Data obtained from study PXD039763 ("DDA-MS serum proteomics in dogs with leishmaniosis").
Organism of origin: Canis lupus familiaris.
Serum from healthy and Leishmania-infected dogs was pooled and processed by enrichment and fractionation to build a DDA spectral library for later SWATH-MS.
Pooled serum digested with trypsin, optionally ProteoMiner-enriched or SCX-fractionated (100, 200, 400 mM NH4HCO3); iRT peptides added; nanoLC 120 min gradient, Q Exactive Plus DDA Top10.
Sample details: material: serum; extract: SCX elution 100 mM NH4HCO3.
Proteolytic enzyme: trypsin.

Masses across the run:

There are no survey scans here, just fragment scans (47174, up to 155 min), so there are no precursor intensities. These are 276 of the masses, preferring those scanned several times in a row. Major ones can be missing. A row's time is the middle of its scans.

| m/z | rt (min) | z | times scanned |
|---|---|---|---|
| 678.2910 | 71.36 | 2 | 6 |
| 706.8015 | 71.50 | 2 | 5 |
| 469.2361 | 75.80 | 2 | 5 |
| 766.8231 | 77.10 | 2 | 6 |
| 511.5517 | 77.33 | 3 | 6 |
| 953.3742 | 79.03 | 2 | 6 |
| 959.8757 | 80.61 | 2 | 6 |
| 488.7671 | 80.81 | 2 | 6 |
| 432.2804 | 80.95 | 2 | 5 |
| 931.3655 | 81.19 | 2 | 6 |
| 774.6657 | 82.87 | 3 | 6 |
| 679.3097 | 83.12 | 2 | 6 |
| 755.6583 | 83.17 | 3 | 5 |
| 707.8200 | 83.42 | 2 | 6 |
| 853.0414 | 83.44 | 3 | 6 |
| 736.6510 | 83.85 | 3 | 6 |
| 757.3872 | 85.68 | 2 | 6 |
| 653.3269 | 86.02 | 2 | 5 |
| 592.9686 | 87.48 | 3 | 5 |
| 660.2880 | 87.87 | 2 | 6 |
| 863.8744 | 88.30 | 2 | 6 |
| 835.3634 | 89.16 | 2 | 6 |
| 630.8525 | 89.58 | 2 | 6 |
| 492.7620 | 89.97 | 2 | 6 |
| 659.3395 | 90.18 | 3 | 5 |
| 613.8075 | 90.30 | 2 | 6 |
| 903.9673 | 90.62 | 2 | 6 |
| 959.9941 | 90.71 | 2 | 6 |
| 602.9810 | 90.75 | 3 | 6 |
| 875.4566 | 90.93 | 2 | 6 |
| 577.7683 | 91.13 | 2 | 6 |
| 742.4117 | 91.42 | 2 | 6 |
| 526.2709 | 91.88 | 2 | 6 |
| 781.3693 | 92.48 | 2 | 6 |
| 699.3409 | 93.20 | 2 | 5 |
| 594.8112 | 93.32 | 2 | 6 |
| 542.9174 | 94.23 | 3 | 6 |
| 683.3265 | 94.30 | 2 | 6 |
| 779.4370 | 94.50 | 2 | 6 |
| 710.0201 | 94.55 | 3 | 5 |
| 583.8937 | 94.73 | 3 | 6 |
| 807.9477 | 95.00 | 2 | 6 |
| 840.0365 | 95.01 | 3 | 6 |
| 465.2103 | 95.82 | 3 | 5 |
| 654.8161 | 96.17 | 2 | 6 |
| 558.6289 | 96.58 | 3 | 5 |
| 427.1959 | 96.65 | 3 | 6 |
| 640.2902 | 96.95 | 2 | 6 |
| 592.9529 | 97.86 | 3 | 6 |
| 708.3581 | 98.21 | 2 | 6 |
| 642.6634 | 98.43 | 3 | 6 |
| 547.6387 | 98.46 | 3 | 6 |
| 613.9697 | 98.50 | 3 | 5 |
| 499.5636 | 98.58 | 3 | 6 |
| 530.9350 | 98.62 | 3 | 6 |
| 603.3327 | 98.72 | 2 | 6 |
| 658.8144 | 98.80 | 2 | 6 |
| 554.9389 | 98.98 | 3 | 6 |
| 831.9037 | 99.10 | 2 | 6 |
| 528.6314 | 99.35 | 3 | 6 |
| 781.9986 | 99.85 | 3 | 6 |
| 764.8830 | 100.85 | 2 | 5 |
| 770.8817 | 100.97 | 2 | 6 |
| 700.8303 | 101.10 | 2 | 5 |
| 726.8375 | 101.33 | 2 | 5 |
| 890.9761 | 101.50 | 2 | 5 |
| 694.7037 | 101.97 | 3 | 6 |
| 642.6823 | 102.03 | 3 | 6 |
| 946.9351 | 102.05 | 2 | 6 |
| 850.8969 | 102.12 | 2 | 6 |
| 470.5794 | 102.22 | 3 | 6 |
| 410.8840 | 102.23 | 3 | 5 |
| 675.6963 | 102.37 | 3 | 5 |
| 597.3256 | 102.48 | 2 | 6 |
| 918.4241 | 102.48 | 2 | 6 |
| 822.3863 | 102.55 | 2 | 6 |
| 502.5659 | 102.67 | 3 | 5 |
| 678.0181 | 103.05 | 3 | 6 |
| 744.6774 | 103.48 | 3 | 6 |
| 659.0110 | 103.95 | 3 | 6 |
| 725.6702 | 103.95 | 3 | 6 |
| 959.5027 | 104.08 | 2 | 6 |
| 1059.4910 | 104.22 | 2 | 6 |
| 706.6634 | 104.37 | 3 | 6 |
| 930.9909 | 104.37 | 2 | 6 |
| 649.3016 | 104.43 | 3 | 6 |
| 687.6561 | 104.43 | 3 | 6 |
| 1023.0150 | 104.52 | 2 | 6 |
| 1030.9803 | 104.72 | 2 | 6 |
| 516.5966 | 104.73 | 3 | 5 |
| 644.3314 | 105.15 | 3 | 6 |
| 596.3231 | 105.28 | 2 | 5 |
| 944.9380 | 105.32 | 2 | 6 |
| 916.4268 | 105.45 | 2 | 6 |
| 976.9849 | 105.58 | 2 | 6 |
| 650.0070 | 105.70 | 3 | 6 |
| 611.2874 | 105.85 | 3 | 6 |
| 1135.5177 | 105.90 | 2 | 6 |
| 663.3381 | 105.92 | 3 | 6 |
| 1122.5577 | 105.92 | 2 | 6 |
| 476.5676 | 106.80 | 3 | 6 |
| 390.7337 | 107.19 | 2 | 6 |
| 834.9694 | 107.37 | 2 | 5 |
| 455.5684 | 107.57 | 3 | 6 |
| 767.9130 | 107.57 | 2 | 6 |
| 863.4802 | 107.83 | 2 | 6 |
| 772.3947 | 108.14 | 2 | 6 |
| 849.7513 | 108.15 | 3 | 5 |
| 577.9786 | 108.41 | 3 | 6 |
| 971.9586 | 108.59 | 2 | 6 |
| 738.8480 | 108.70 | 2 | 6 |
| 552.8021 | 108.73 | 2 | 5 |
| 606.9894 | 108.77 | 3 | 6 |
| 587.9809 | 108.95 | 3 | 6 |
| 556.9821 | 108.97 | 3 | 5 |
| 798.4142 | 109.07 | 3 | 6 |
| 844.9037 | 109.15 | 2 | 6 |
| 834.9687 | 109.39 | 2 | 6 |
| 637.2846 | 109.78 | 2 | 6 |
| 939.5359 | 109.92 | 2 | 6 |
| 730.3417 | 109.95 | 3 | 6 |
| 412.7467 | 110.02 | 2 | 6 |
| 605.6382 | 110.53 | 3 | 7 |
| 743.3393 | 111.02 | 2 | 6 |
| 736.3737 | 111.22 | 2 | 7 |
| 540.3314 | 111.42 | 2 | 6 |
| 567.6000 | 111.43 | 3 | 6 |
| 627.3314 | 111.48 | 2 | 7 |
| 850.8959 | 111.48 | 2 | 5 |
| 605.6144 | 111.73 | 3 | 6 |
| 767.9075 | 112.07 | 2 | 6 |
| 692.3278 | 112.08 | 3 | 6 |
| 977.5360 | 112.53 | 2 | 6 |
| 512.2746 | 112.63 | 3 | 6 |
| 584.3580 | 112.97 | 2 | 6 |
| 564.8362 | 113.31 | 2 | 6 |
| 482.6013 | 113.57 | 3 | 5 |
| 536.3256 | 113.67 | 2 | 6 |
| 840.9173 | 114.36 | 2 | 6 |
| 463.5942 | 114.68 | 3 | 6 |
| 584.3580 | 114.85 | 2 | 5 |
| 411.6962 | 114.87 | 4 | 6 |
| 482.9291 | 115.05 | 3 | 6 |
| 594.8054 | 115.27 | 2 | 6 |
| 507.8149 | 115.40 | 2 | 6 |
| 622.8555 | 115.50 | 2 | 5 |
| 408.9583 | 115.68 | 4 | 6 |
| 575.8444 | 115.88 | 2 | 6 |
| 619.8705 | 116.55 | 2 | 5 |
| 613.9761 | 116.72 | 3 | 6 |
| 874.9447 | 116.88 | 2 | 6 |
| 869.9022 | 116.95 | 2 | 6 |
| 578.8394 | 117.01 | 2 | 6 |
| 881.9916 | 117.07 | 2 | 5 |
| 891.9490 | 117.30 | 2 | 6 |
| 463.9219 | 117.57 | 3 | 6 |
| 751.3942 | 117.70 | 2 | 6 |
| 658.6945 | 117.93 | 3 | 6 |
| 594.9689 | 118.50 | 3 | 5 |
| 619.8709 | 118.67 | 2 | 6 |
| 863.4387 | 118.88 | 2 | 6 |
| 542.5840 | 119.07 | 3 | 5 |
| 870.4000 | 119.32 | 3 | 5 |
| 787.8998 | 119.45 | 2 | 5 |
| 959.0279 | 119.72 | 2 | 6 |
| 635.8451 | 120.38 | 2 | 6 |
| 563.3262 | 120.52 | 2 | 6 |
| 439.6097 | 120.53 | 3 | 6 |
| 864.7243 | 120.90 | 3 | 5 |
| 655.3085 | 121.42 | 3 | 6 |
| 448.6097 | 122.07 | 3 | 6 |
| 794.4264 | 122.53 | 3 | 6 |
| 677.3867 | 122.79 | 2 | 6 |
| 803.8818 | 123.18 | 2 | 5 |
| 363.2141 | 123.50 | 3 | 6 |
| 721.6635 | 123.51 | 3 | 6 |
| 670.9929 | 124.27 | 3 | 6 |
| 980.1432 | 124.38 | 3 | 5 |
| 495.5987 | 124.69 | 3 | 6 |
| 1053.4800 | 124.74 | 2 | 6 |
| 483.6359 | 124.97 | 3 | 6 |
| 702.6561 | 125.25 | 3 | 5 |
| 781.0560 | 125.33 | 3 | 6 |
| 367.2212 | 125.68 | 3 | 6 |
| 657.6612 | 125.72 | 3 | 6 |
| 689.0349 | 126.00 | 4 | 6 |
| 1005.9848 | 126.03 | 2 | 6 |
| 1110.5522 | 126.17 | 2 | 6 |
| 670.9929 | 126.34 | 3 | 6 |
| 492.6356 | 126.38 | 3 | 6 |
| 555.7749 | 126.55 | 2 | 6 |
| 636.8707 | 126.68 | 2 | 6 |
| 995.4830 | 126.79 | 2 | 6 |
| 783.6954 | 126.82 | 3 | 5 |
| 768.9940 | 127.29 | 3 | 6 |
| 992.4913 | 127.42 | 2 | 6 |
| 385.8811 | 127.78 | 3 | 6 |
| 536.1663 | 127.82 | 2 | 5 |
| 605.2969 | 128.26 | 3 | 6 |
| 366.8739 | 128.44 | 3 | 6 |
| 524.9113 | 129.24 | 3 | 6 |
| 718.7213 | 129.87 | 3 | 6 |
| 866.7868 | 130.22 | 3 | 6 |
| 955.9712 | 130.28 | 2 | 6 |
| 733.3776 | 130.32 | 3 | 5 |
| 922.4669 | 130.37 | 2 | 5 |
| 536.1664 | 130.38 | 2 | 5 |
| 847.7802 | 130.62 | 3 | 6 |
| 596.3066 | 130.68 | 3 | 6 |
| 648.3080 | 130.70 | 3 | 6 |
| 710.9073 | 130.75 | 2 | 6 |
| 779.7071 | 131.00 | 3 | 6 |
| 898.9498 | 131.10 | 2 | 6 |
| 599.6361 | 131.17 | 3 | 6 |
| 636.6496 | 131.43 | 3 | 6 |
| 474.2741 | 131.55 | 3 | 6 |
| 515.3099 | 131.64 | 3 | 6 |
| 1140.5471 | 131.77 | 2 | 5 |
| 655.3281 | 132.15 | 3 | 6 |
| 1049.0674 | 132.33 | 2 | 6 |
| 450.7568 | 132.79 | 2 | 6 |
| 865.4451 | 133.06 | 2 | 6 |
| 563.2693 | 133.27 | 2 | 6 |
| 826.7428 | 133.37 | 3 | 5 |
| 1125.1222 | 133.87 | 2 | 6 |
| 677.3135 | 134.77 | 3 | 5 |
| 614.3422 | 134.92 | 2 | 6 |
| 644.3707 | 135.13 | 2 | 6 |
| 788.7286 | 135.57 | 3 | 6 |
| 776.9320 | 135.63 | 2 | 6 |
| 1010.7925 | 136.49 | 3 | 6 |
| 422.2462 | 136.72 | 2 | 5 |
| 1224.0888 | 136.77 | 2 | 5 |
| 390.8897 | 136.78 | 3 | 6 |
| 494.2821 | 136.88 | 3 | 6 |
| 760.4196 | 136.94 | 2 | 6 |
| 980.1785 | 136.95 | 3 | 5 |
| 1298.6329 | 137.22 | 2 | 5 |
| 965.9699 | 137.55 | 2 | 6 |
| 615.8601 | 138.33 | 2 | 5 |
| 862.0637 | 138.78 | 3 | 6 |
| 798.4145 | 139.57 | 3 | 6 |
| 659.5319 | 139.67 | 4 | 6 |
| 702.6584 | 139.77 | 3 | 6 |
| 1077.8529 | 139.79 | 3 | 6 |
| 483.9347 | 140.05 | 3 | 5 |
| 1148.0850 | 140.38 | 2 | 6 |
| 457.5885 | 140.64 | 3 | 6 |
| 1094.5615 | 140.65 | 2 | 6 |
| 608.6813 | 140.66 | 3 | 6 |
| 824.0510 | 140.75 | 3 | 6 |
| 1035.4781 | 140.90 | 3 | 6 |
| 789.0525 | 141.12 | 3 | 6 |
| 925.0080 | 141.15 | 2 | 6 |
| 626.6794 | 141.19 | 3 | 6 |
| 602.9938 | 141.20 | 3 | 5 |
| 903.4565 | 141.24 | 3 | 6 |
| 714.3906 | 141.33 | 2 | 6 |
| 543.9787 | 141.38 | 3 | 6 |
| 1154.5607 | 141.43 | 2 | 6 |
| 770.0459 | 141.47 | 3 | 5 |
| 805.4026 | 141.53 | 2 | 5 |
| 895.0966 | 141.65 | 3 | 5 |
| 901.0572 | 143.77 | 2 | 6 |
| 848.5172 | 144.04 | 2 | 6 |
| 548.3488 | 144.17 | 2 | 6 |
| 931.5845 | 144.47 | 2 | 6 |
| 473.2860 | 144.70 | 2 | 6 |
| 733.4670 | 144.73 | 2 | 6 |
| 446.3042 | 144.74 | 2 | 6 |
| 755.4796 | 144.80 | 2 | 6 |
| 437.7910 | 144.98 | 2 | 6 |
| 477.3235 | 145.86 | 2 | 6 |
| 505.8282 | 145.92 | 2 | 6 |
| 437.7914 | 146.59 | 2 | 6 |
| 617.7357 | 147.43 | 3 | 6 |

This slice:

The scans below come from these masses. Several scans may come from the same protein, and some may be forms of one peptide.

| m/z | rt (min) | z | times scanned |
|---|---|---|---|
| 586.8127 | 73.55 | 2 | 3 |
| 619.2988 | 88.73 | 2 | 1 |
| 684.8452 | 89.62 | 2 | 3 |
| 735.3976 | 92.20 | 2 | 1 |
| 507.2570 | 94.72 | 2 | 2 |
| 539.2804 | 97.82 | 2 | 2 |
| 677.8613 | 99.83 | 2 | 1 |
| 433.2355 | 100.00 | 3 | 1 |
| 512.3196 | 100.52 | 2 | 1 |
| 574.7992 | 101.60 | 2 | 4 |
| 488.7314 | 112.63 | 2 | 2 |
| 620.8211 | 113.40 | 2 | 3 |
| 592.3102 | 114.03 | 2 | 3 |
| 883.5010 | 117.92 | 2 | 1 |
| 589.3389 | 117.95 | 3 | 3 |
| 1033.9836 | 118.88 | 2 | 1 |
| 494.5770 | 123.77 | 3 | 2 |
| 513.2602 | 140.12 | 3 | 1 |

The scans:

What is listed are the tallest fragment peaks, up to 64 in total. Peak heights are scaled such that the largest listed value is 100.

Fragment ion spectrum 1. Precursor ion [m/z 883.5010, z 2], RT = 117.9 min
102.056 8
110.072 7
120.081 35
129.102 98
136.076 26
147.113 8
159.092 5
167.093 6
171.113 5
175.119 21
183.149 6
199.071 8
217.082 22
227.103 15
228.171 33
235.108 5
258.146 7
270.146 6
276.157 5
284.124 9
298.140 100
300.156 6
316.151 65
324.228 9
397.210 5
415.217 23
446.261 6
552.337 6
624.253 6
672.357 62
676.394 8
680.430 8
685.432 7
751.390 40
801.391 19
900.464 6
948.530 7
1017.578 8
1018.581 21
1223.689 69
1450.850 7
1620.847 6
Peak identities:
mz,ion
298.140,b3-H2O
129.102,y1-H2O
1223.689,y11
316.151,b3
672.357,y6
228.171,internal-VK
415.217,b4
217.082,b2
801.391,y7
227.103,internal-EP
324.228,internal-PLL
284.124,internal-PEG
147.113,y1
676.394,y12++
199.071,b2-H2O
102.056,imm. E
1450.850,y13
258.146,y2-H2O
900.464,y8
552.337,internal-PLLVE
446.261,y4
300.156,internal-EGI
276.157,y2
171.113,internal-GI
397.210,b4-H2O
Sequence: DTVVKPLLVEPEGIEK [99%]

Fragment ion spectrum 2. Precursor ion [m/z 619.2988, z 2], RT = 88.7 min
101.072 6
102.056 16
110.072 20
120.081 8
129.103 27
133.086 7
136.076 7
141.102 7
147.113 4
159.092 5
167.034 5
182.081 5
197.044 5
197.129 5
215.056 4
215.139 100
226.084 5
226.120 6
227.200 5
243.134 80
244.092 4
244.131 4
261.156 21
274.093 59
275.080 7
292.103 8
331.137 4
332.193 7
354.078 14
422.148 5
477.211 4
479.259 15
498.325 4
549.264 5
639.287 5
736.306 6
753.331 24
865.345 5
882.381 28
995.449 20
Peak identities:
mz,ion
215.139,a2
243.134,b2
882.381,y7
129.103,y1-H2O
753.331,y6
261.156,y2
995.449,y8
102.056,imm. E
479.259,y4
120.081,imm. F
275.080,internal-NC[Carbamidomethyl]
332.193,y3
736.306,y6-NH3
865.345,y7-NH3
422.148,internal-NC[Carbamidomethyl]F
226.084,internal-EN-H2O
639.287,y5
147.113,y1
244.131,y2-NH3
244.092,internal-EN
Sequence: LEIENC[Carbamidomethyl]FANK [99%]

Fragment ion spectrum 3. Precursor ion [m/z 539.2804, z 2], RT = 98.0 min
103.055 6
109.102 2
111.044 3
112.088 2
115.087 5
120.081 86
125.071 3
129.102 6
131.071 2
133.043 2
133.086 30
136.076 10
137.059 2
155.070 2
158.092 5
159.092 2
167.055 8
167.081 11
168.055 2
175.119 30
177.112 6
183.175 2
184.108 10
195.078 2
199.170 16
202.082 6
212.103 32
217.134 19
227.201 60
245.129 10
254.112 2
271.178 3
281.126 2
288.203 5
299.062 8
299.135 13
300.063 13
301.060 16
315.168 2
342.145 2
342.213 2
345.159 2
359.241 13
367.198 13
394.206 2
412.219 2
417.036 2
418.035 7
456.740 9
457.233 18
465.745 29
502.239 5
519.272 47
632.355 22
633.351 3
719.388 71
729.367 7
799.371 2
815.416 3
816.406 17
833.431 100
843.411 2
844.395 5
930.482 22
Peak identities:
mz,ion
833.431,y7
120.081,imm. F
719.388,y6
519.272,y4
212.103,internal-PN
175.119,y1
465.745,y8++
930.482,y8
632.355,y5
217.134,a2
457.233,y8-NH3++
816.406,y7-NH3
359.241,y3
299.135,internal-PNS
245.129,b2
184.108,internal-PN-CO
456.740,y8-H2O++
202.082,internal-NS
502.239,y4-NH3
288.203,y2
158.092,y1-NH3
815.416,y7-H2O
271.178,y2-NH3
342.213,y3-NH3
345.159,internal-LC[Carbamidomethyl]A
133.043,imm. C(cam)
342.145,b3-NH3
315.168,internal-NSL
412.219,internal-PNSL
112.088,imm. R-NH3
281.126,internal-PNS-H2O
Sequence: FPNSLC[Carbamidomethyl]ALR [99%]

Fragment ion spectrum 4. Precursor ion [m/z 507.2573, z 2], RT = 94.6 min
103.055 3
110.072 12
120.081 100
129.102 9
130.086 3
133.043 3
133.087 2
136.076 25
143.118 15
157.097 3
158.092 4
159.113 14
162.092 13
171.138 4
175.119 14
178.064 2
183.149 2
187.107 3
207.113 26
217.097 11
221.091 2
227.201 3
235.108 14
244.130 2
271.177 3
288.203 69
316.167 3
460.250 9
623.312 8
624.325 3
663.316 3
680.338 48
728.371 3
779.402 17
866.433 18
Peak identities:
mz,ion
120.081,imm. F
288.203,y2
680.338,y6
207.113,a2
136.076,imm. Y
866.433,y8
779.402,y7
235.108,b2
175.119,y1
159.113,internal-SV-CO
217.097,b2-H2O
460.250,y4
129.102,internal-VG-CO
623.312,y5
158.092,y1-NH3
663.316,y6-NH3
271.177,y2-NH3
316.167,b3-H2O
187.107,internal-SV
157.097,internal-VG
221.091,internal-GY
244.130,internal-SVG
Sequence: FSVGYGDLR [99%]

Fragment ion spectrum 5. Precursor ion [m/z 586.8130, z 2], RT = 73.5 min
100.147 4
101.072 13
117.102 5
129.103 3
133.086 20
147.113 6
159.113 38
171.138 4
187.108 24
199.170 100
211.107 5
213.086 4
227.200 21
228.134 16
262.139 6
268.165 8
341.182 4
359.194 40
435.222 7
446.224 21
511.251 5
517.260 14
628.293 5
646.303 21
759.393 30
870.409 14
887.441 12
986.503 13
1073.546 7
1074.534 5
Peak identities:
mz,ion
359.194,y3
159.113,a2
759.393,y7
187.108,b2
446.224,y4
646.303,y6
228.134,internal-VQ
870.409,y8-NH3
517.260,y5
986.503,y9
101.072,imm. Q
887.441,y8
268.165,b3-H2O
1073.546,y10
435.222,y8-H2O++
147.113,y1
262.139,y2
628.293,y6-H2O
341.182,y3-H2O
213.086,internal-PD
129.103,y1-H2O
Sequence: VSVQLEASPDK [99%]

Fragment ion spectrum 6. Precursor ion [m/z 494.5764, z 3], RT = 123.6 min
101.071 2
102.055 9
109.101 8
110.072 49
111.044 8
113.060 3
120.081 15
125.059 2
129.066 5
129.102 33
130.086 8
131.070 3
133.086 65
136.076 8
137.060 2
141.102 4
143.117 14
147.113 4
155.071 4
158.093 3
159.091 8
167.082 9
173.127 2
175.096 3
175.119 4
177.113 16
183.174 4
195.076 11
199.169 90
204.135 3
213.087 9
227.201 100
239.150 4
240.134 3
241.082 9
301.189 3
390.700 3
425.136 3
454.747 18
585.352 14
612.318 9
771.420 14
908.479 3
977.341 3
Peak identities:
mz,ion
110.072,imm. H
129.102,y1-H2O
454.747,y7++
771.420,y6
585.352,y5
612.318,y10++
241.082,b2-H2O
102.055,a1
130.086,y1-NH3
159.091,imm. W
147.113,y1
908.479,y7
301.189,y3
204.135,y2
101.071,imm. Q
Sequence: EEDSIHWQRPGK [99%]

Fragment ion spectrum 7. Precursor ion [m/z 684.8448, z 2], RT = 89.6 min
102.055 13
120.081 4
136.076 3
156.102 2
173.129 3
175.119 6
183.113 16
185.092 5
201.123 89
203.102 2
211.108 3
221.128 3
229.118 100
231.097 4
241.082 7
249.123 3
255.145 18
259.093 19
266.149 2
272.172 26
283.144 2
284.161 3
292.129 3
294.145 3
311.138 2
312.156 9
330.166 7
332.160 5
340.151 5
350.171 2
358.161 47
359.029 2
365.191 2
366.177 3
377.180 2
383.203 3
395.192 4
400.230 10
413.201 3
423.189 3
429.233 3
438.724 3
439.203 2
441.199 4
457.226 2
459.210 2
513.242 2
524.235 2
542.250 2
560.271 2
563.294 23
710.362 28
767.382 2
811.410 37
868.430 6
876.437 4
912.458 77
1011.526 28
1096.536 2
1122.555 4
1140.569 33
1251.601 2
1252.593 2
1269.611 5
Peak identities:
mz,ion
229.118,b2
201.123,a2
912.458,y7
358.161,b3
811.410,y6
1140.569,y9
710.362,y5
1011.526,y8
272.172,y2
563.294,y4
259.093,internal-EE
255.145,y2-NH3
102.055,imm. E
400.230,y3
241.082,internal-EE-H2O
330.166,a3
175.119,y1
340.151,b3-H2O
1269.611,y10
332.160,internal-TTF-H2O
185.092,internal-TT-H2O
1122.555,y9-H2O
231.097,internal-EE-CO
120.081,imm. F
211.108,b2-H2O
383.203,y3-NH3
136.076,imm. Y
292.129,internal-YQ
429.233,a4
221.128,internal-TF-CO
249.123,internal-TF
350.171,internal-TTF
457.226,b4
311.138,internal-FY
203.102,internal-TT
459.210,internal-EEVT
1252.593,y10-NH3
1251.601,y10-H2O
283.144,internal-FY-CO
Sequence: VEEVTTFYQPR [99%]

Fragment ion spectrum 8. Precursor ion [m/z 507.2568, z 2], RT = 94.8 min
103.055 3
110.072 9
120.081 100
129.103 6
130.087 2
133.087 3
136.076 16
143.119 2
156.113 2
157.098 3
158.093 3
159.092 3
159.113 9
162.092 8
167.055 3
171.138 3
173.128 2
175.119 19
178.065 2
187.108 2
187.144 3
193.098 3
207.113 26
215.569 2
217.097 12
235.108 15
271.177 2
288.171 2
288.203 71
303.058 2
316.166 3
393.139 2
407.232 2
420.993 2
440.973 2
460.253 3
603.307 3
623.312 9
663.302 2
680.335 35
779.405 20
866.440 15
The same precursor as scan 4 and at about the same time. Recurring here: that scan's b2, y1, y2, y4, y5, y6, y7 and y8.
Peak identities:
mz,ion
120.081,imm. F
288.203,y2
680.335,y6
207.113,a2
779.405,y7
175.119,y1
136.076,imm. Y
866.440,y8
235.108,b2
217.097,b2-H2O
159.113,internal-SV-CO
623.312,y5
129.103,internal-VG-CO
460.253,y4
158.093,y1-NH3
316.166,b3-H2O
157.098,internal-VG
393.139,internal-GYGD
663.302,y6-NH3
187.108,internal-SV
271.177,y2-NH3
Sequence: FSVGYGDLR [99%]

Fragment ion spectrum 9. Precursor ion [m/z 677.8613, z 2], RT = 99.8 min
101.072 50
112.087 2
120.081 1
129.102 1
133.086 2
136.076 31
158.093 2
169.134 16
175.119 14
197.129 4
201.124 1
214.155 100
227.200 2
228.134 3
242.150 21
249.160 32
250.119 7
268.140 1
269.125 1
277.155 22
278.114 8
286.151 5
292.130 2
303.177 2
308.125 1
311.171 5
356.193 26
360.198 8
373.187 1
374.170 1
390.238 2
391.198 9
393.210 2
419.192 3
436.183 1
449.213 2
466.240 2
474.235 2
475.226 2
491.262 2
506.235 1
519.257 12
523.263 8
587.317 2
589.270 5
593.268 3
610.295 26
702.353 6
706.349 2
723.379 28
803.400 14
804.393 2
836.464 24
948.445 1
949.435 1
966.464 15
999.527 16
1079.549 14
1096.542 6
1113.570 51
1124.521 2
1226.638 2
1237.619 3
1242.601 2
Peak identities:
mz,ion
214.155,a2
1113.570,y9
101.072,a1
249.160,internal-YL-CO
136.076,imm. Y
723.379,y6
610.295,y5
356.193,b3
836.464,y7
277.155,internal-YL
242.150,b2
999.527,y8
175.119,y1
519.257,b4
391.198,internal-INY
523.263,y4
278.114,internal-NY
250.119,internal-NY-CO
1096.542,y9-NH3
286.151,y2-NH3
228.134,internal-IN
593.268,y5-NH3
491.262,y8-H2O++
158.093,y1-NH3
706.349,y6-NH3
112.087,imm. R-NH3
390.238,internal-YLI
303.177,y2
292.130,internal-YQ
466.240,y3
449.213,y3-NH3
308.125,internal-SGY
436.183,internal-SGYQ
201.124,internal-IS
506.235,y4-NH3
Sequence: [Carbamidomethyl]-AINYLISGYQR [70%]

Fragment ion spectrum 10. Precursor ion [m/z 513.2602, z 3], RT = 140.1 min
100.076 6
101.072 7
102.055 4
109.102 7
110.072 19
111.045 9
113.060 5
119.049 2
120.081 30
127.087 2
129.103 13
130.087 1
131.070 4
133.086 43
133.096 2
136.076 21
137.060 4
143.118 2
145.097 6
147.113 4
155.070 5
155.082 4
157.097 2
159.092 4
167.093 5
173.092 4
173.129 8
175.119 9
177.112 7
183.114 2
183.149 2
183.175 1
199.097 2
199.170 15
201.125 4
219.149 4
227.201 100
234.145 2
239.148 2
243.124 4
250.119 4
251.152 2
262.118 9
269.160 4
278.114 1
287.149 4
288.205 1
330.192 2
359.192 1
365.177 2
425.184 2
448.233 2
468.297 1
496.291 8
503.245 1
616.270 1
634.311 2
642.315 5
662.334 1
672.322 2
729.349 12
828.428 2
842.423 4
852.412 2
Peak identities:
mz,ion
120.081,imm. F
136.076,imm. Y
110.072,imm. H
729.349,y5
175.119,y1
145.097,a2
642.315,y4
155.082,b2-H2O
842.423,y6
173.092,b2
448.233,y3
365.177,y5++
425.184,internal-FNY
288.205,y2
503.245,y7++
Sequence: ATVFNYLSH[Carbamidomethyl]C[Carbamidomethyl]IR [75%]

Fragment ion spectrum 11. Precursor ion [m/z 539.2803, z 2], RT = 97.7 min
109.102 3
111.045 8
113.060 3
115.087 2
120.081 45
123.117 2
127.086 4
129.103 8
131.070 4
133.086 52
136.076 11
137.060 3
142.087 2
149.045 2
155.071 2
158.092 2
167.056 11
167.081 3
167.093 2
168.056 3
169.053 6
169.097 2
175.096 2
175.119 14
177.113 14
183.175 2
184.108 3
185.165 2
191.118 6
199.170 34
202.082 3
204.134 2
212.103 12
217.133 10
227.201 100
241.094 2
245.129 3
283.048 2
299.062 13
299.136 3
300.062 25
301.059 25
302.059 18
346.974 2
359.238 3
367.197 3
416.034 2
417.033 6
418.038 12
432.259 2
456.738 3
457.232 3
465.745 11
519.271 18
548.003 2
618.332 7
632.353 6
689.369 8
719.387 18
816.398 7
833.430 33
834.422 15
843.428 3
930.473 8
The same precursor as scan 3 and at about the same time. Recurring here: scan 3's y1, y3, y4, y5, y6, y7, y8 and y8++.
Peak identities:
mz,ion
120.081,imm. F
833.430,y7
719.387,y6
519.271,y4
175.119,y1
465.745,y8++
217.133,a2
930.473,y8
816.398,y7-NH3
632.353,y5
359.238,y3
245.129,b2
299.136,internal-PNS
456.738,y8-H2O++
457.232,y8-NH3++
158.092,y1-NH3
Sequence: FPNSLC[Carbamidomethyl]ALR [99%]

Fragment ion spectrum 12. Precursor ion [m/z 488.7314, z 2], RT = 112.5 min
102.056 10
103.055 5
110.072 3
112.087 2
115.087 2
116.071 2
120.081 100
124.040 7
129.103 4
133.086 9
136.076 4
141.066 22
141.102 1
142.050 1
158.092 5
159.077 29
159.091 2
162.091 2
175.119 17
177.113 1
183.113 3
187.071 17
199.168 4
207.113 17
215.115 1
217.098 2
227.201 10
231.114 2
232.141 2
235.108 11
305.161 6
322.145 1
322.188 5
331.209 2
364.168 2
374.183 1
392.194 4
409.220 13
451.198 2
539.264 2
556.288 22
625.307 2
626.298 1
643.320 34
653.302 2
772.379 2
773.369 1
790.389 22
Peak identities:
mz,ion
120.081,imm. F
643.320,y5
159.077,a2
790.389,y6
556.288,y4
207.113,internal-FS-CO
187.071,b2
175.119,y1
409.220,y3
235.108,internal-FS
102.056,imm. E
305.161,y2-NH3
158.092,y1-NH3
322.188,y2
392.194,y3-NH3
772.379,y6-H2O
217.098,internal-FS-H2O
539.264,y4-NH3
625.307,y5-H2O
112.087,imm. R-NH3
773.369,y6-NH3
626.298,y5-NH3
Sequence: GEFSFSFR [99%]

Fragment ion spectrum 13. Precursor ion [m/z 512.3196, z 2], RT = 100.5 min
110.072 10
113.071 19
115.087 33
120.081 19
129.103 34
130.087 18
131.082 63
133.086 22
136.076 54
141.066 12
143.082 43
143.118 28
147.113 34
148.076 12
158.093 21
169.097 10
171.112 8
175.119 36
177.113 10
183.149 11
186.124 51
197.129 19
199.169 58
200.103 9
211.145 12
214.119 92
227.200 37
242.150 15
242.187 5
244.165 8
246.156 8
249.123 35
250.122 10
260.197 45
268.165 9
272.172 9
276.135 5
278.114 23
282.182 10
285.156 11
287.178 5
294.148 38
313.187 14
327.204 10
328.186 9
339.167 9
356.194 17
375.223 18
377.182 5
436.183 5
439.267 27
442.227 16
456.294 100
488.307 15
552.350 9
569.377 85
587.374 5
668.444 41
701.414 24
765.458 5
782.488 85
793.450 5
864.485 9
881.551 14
Peak identities:
mz,ion
456.294,y4
569.377,y5
782.488,y7
143.082,b2
668.444,y6
175.119,y1
115.087,a2
439.267,y4-NH3
158.093,y1-NH3
356.194,b4
242.150,b3
881.551,y8
313.187,internal-VNV
285.156,internal-AVN
282.182,internal-PLA
327.204,internal-NVL
552.350,y5-NH3
339.167,b4-NH3
246.156,y2
765.458,y7-NH3
Sequence: AAVNVLPLAR [99%]

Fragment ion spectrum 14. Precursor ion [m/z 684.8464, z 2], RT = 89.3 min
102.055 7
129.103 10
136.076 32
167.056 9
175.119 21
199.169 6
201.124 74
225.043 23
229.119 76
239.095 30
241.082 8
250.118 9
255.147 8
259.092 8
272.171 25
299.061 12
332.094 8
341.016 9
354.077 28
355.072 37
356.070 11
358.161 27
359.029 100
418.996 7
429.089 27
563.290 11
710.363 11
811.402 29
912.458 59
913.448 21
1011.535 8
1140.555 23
Same precursor as scan 7 and at about the same time. Recurring here: that scan's y1, y2, y4, y5, y6, y7, y8 and y9.
Peak identities:
mz,ion
229.119,b2
201.124,a2
912.458,y7
136.076,imm. Y
811.402,y6
358.161,b3
272.171,y2
1140.555,y9
175.119,y1
710.363,y5
563.290,y4
259.092,internal-EE
255.147,y2-NH3
1011.535,y8
241.082,internal-EE-H2O
102.055,imm. E
Sequence: VEEVTTFYQPR [99%]

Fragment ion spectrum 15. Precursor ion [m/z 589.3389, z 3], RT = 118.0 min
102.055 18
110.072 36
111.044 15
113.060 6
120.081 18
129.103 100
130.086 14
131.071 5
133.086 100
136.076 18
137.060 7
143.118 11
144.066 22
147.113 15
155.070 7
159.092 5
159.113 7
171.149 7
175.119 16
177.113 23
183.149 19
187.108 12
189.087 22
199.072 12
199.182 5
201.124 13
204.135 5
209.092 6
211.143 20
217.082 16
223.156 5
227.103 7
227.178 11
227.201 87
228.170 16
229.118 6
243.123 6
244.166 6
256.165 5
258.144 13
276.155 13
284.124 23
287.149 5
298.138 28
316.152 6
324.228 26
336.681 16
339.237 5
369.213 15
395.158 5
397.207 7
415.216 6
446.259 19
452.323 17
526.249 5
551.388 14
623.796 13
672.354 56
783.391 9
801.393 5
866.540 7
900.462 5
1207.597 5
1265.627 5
The same neutral mass as scan 1, in a different charge state and at about the same time. The peaks in common include scan 1's b3, b4, y1, y2, y4, y6, y7 and y8.
Peak identities:
mz,ion
129.103,y1-H2O
672.354,y6
298.138,b3-H2O
324.228,internal-PLL
284.124,internal-PEG
189.087,a2
446.259,y4
102.055,imm. E
452.323,internal-KPLL
336.681,y6++
217.082,b2
147.113,y1
130.086,y1-NH3
276.155,y2
258.144,y2-H2O
199.072,b2-H2O
783.391,y7-H2O
397.207,b4-H2O
866.540,b8
316.152,b3
415.216,b4
900.462,y8
339.237,internal-KPL
526.249,internal-PEGIE
801.393,y7
Sequence: DTVVKPLLVEPEGIEK [99%]

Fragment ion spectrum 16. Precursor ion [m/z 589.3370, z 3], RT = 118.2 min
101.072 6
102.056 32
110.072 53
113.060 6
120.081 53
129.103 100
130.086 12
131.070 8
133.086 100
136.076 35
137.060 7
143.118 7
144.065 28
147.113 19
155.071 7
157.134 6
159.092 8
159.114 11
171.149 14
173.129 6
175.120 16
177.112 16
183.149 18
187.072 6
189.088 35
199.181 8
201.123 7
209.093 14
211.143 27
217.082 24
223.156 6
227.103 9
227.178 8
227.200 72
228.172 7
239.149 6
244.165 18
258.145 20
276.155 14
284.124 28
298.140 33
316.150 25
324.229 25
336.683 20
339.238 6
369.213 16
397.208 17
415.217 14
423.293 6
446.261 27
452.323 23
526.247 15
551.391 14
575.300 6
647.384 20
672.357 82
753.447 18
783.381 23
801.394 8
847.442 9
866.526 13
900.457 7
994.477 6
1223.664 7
Same neutral mass as scan 1, at another charge and at about the same time. Recurring here: that scan's b4, y1, y2, y4, y6, y7, y8 and y11.
Peak identities:
mz,ion
129.103,y1-H2O
672.357,y6
189.088,a2
298.140,b3-H2O
102.056,imm. E
284.124,internal-PEG
446.261,y4
316.150,b3
324.229,internal-PLL
217.082,b2
783.381,y7-H2O
452.323,internal-KPLL
336.683,y6++
258.145,y2-H2O
147.113,y1
753.447,b7
397.208,b4-H2O
526.247,internal-PEGIE
415.217,b4
276.155,y2
866.526,b8
130.086,y1-NH3
801.394,y7
1223.664,y11
900.457,y8
423.293,internal-PLLV
575.300,y5
339.238,internal-KPL
Sequence: DTVVKPLLVEPEGIEK [99%]

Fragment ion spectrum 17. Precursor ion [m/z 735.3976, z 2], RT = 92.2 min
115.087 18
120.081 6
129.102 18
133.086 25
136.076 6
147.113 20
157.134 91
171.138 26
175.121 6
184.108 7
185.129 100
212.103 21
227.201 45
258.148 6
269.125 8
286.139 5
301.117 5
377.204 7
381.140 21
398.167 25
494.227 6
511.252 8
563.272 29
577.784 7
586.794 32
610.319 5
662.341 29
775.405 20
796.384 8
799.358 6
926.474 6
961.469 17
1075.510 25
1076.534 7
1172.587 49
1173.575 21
Peak identities:
mz,ion
185.129,b2
157.134,a2
1172.587,y11
586.794,y11++
662.341,y6
563.272,y5
398.167,internal-PNGE
1075.510,y10
212.103,internal-PN
775.405,y7
147.113,y1
129.102,y1-H2O
961.469,y9
511.252,internal-PNGEI
269.125,internal-PNG
377.204,y3
577.784,y11-H2O++
184.108,internal-PN-CO
258.148,y2-H2O
610.319,internal-PNGEIV
301.117,internal-NGE
286.139,internal-VAD
Sequence: AILPNGEIVADTEK [99%]

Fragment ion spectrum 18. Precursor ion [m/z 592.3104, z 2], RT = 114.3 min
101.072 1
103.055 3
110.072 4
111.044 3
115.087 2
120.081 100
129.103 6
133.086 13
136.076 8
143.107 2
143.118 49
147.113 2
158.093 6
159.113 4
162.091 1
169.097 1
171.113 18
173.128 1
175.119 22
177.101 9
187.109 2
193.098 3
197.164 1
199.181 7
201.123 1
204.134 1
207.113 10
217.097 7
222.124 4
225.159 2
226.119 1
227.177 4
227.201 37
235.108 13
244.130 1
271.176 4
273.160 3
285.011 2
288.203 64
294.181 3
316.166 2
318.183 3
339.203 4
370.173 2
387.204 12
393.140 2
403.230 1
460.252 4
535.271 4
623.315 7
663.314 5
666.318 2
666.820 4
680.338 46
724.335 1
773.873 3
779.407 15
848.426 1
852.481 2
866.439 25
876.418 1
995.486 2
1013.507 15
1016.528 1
Compared with scan 4, the neutral mass is about 170.11 Da heavier. Recurring here: scan 4's y1, y2, y4, y5, y6, y7 and y8.
Peak identities:
mz,ion
120.081,imm. F
288.203,y2
143.118,a2
680.338,y6
866.439,y8
175.119,y1
171.113,b2
779.407,y7
1013.507,y9
235.108,internal-FS
387.204,b4-H2O
207.113,internal-FS-CO
136.076,imm. Y
217.097,internal-FS-H2O
623.315,y5
158.093,y1-NH3
663.314,y6-NH3
460.252,y4
271.176,y2-NH3
159.113,internal-SV-CO
318.183,b3
187.109,internal-SV
393.140,internal-GYGD
403.230,y3
848.426,y8-H2O
169.097,internal-SV-H2O
226.119,internal-SVG-H2O
244.130,internal-SVG
Sequence: GIFSVGYGDLR [99%]

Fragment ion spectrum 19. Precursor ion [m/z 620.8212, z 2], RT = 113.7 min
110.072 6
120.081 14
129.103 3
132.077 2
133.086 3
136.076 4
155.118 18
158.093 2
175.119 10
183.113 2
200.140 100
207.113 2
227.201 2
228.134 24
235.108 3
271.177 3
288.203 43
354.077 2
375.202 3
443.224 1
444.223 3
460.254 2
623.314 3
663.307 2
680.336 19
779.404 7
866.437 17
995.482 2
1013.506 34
Against scan 18, this peptide measures about 57.02 Da heavier. The peaks in common include that scan's y1, y2, y4, y5, y6, y7, y8 and y9. Shifted by that mass: scan 18's b2 to 228.134, b3 to 375.202.
Peak identities:
mz,ion
200.140,a2
288.203,y2
1013.506,y9
228.134,b2
680.336,y6
866.437,y8
120.081,imm. F
175.119,y1
779.404,y7
136.076,imm. Y
444.223,b4-H2O
623.314,y5
375.202,b3
235.108,internal-FS
271.177,y2-NH3
460.254,y4
663.307,y6-NH3
207.113,internal-FS-CO
158.093,y1-NH3
443.224,y4-NH3
Sequence: [Carbamidomethyl]-GIFSVGYGDLR [70%]

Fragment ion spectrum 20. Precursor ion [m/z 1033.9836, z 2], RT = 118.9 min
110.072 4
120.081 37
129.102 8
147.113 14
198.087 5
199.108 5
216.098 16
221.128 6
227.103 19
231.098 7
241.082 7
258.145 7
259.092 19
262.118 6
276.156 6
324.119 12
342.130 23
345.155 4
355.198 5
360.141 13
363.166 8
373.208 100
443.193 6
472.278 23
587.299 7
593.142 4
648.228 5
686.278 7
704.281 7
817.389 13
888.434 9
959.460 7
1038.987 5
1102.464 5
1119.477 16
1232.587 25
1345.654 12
Peak identities:
mz,ion
373.208,y3
120.081,imm. F
1232.587,y11
472.278,y4
342.130,b3-H2O
259.092,b2
227.103,internal-PE
1119.477,y10
216.098,internal-NT
147.113,y1
817.389,y7
360.141,b3
1345.654,y12
888.434,y8
363.166,internal-TFN
129.102,y1-H2O
241.082,b2-H2O
959.460,y9
258.145,y2-H2O
587.299,y5
231.098,a2
704.281,b6-H2O
276.156,y2
262.118,internal-FN
355.198,y3-H2O
198.087,internal-NT-H2O
1102.464,y10-NH3
199.108,internal-PE-CO
345.155,internal-TFN-H2O
Sequence: EETFNTLLC[Carbamidomethyl]AAETDVPEK [99%]

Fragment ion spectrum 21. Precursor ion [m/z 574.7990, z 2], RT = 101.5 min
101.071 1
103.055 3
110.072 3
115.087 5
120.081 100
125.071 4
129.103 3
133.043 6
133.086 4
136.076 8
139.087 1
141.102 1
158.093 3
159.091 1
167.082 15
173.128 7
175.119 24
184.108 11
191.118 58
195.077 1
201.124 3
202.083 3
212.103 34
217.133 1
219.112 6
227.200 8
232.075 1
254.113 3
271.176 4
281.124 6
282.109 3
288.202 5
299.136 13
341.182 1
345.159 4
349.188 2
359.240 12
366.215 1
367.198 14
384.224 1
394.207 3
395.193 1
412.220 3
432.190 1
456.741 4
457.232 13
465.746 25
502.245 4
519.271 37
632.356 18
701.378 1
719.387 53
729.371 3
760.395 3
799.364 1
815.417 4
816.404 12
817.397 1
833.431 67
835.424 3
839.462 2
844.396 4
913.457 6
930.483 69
Relative to scan 3, the neutral mass is about 71.04 Da heavier. Recurring here: that scan's y2, y3, y4, y5, y6, y7, y8 and y8++.
Peak identities:
mz,ion
120.081,imm. F
930.483,y8
833.431,y7
191.118,a2
719.387,y6
519.271,y4
212.103,internal-PN
465.746,y8++
175.119,y1
632.356,y5
457.232,y8-NH3++
299.136,internal-PNS
816.404,y7-NH3
359.240,y3
184.108,internal-PN-CO
173.128,internal-SL-CO
913.457,y8-NH3
219.112,b2
133.043,imm. C(cam)
281.124,internal-PNS-H2O
288.202,y2
456.741,y8-H2O++
502.245,y4-NH3
815.417,y7-H2O
345.159,internal-LC[Carbamidomethyl]A
271.176,y2-NH3
201.124,internal-SL
158.093,y1-NH3
412.220,internal-PNSL
202.083,internal-NS
232.075,internal-C[Carbamidomethyl]A
432.190,internal-SLC[Carbamidomethyl]A
701.378,y6-H2O
Sequence: AFPNSLC[Carbamidomethyl]ALR [99%]

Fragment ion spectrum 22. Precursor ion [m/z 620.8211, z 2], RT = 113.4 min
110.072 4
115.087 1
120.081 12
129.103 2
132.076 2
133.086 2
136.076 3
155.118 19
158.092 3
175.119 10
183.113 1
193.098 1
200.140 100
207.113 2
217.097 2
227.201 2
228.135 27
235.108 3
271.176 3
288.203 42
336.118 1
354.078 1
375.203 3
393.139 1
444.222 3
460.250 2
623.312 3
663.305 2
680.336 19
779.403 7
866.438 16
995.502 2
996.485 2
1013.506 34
Against scan 18, the neutral mass is about 57.02 Da heavier. Recurring here: that scan's y1, y2, y4, y5, y6, y7, y8 and y9. Moved by the same mass: scan 18's b2 to 228.135, b3 to 375.203.
Peak identities:
mz,ion
200.140,a2
288.203,y2
1013.506,y9
228.135,b2
680.336,y6
866.438,y8
120.081,imm. F
175.119,y1
779.403,y7
271.176,y2-NH3
235.108,internal-FS
136.076,imm. Y
623.312,y5
158.092,y1-NH3
375.203,b3
444.222,b4-H2O
995.502,y9-H2O
207.113,internal-FS-CO
663.305,y6-NH3
996.485,y9-NH3
460.250,y4
217.097,internal-FS-H2O
393.139,internal-GYGD
336.118,internal-YGD
Sequence: [Carbamidomethyl]-GIFSVGYGDLR [70%]

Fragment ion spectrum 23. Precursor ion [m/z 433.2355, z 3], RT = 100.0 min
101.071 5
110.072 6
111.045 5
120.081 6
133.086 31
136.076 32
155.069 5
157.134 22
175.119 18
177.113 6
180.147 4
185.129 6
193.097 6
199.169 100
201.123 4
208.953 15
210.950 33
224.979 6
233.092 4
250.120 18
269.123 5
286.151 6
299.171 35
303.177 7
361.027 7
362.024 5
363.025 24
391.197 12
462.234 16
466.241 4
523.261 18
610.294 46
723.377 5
Peak identities:
mz,ion
610.294,y5
299.171,b3
136.076,imm. Y
157.134,a2
523.261,y4
175.119,y1
462.234,b4
391.197,internal-INY
303.177,y2
185.129,b2
286.151,y2-NH3
723.377,y6
101.071,imm. Q
466.241,y3
201.123,internal-IS
Sequence: AINYLISGYQR [99%]

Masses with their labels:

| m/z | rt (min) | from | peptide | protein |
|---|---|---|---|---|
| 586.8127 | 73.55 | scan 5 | VSVQLEASPDK | Pregnancy zone protein-like (A0A8P0NTM6) |
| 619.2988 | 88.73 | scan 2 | LEIENC[Carbamidomethyl]FANK | Pregnancy zone protein-like (A0A8P0NTM6) |
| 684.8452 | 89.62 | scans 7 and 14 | VEEVTTFYQPR | Pregnancy zone protein-like (A0A8P0NTM6) |
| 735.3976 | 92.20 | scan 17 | AILPNGEIVADTEK | Pregnancy zone protein-like (A0A8P0NTM6) |
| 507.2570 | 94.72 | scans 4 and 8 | FSVGYGDLR | Pregnancy zone protein-like (A0A8P0NTM6) |
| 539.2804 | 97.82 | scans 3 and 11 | FPNSLC[Carbamidomethyl]ALR | Pregnancy zone protein-like (A0A8P0NTM6) |
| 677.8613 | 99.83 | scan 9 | [Carbamidomethyl]-AINYLISGYQR (uncertain) | Pregnancy zone protein-like (A0A8P0NTM6), if the peptide is right |
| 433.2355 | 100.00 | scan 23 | AINYLISGYQR | Pregnancy zone protein-like (A0A8P0NTM6) |
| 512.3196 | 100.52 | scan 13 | AAVNVLPLAR | Pregnancy zone protein-like (A0A8P0NTM6) |
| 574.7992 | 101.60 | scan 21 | AFPNSLC[Carbamidomethyl]ALR | Pregnancy zone protein-like (A0A8P0NTM6) |
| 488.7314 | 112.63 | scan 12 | GEFSFSFR | Pregnancy zone protein-like (A0A8P0NTM6) |
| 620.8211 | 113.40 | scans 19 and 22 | [Carbamidomethyl]-GIFSVGYGDLR (uncertain) | Pregnancy zone protein-like (A0A8P0NTM6), if the peptide is right |
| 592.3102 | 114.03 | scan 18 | GIFSVGYGDLR | Pregnancy zone protein-like (A0A8P0NTM6) |
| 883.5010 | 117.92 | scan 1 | DTVVKPLLVEPEGIEK | Pregnancy zone protein-like (A0A8P0NTM6) |
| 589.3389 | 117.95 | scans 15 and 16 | DTVVKPLLVEPEGIEK | Pregnancy zone protein-like (A0A8P0NTM6) |
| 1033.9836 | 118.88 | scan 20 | EETFNTLLC[Carbamidomethyl]AAETDVPEK | Pregnancy zone protein-like (A0A8P0NTM6) |
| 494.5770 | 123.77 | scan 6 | EEDSIHWQRPGK | Pregnancy zone protein-like (A0A8P0NTM6) |
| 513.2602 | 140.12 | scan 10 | ATVFNYLSH[Carbamidomethyl]C[Carbamidomethyl]IR (uncertain) | Pregnancy zone protein-like (A0A8P0NTM6), if the peptide is right |

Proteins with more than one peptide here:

- Scans 1, 2, 3, 4, 5, 6, 7, 8, 11, 12, 13, 14, 15, 16, 17, 18, 20, 21 and 23: 14 peptides of Pregnancy zone protein-like (LOC611458, A0A8P0NTM6). These scans cover residues 519-526, 541-564, 586-595, 623-633, 701-710, 827-837, 900-933, 1007-1017 and 1179-1201 of its 1478 residues. Scans 9, 10, 19 and 22 may belong here too.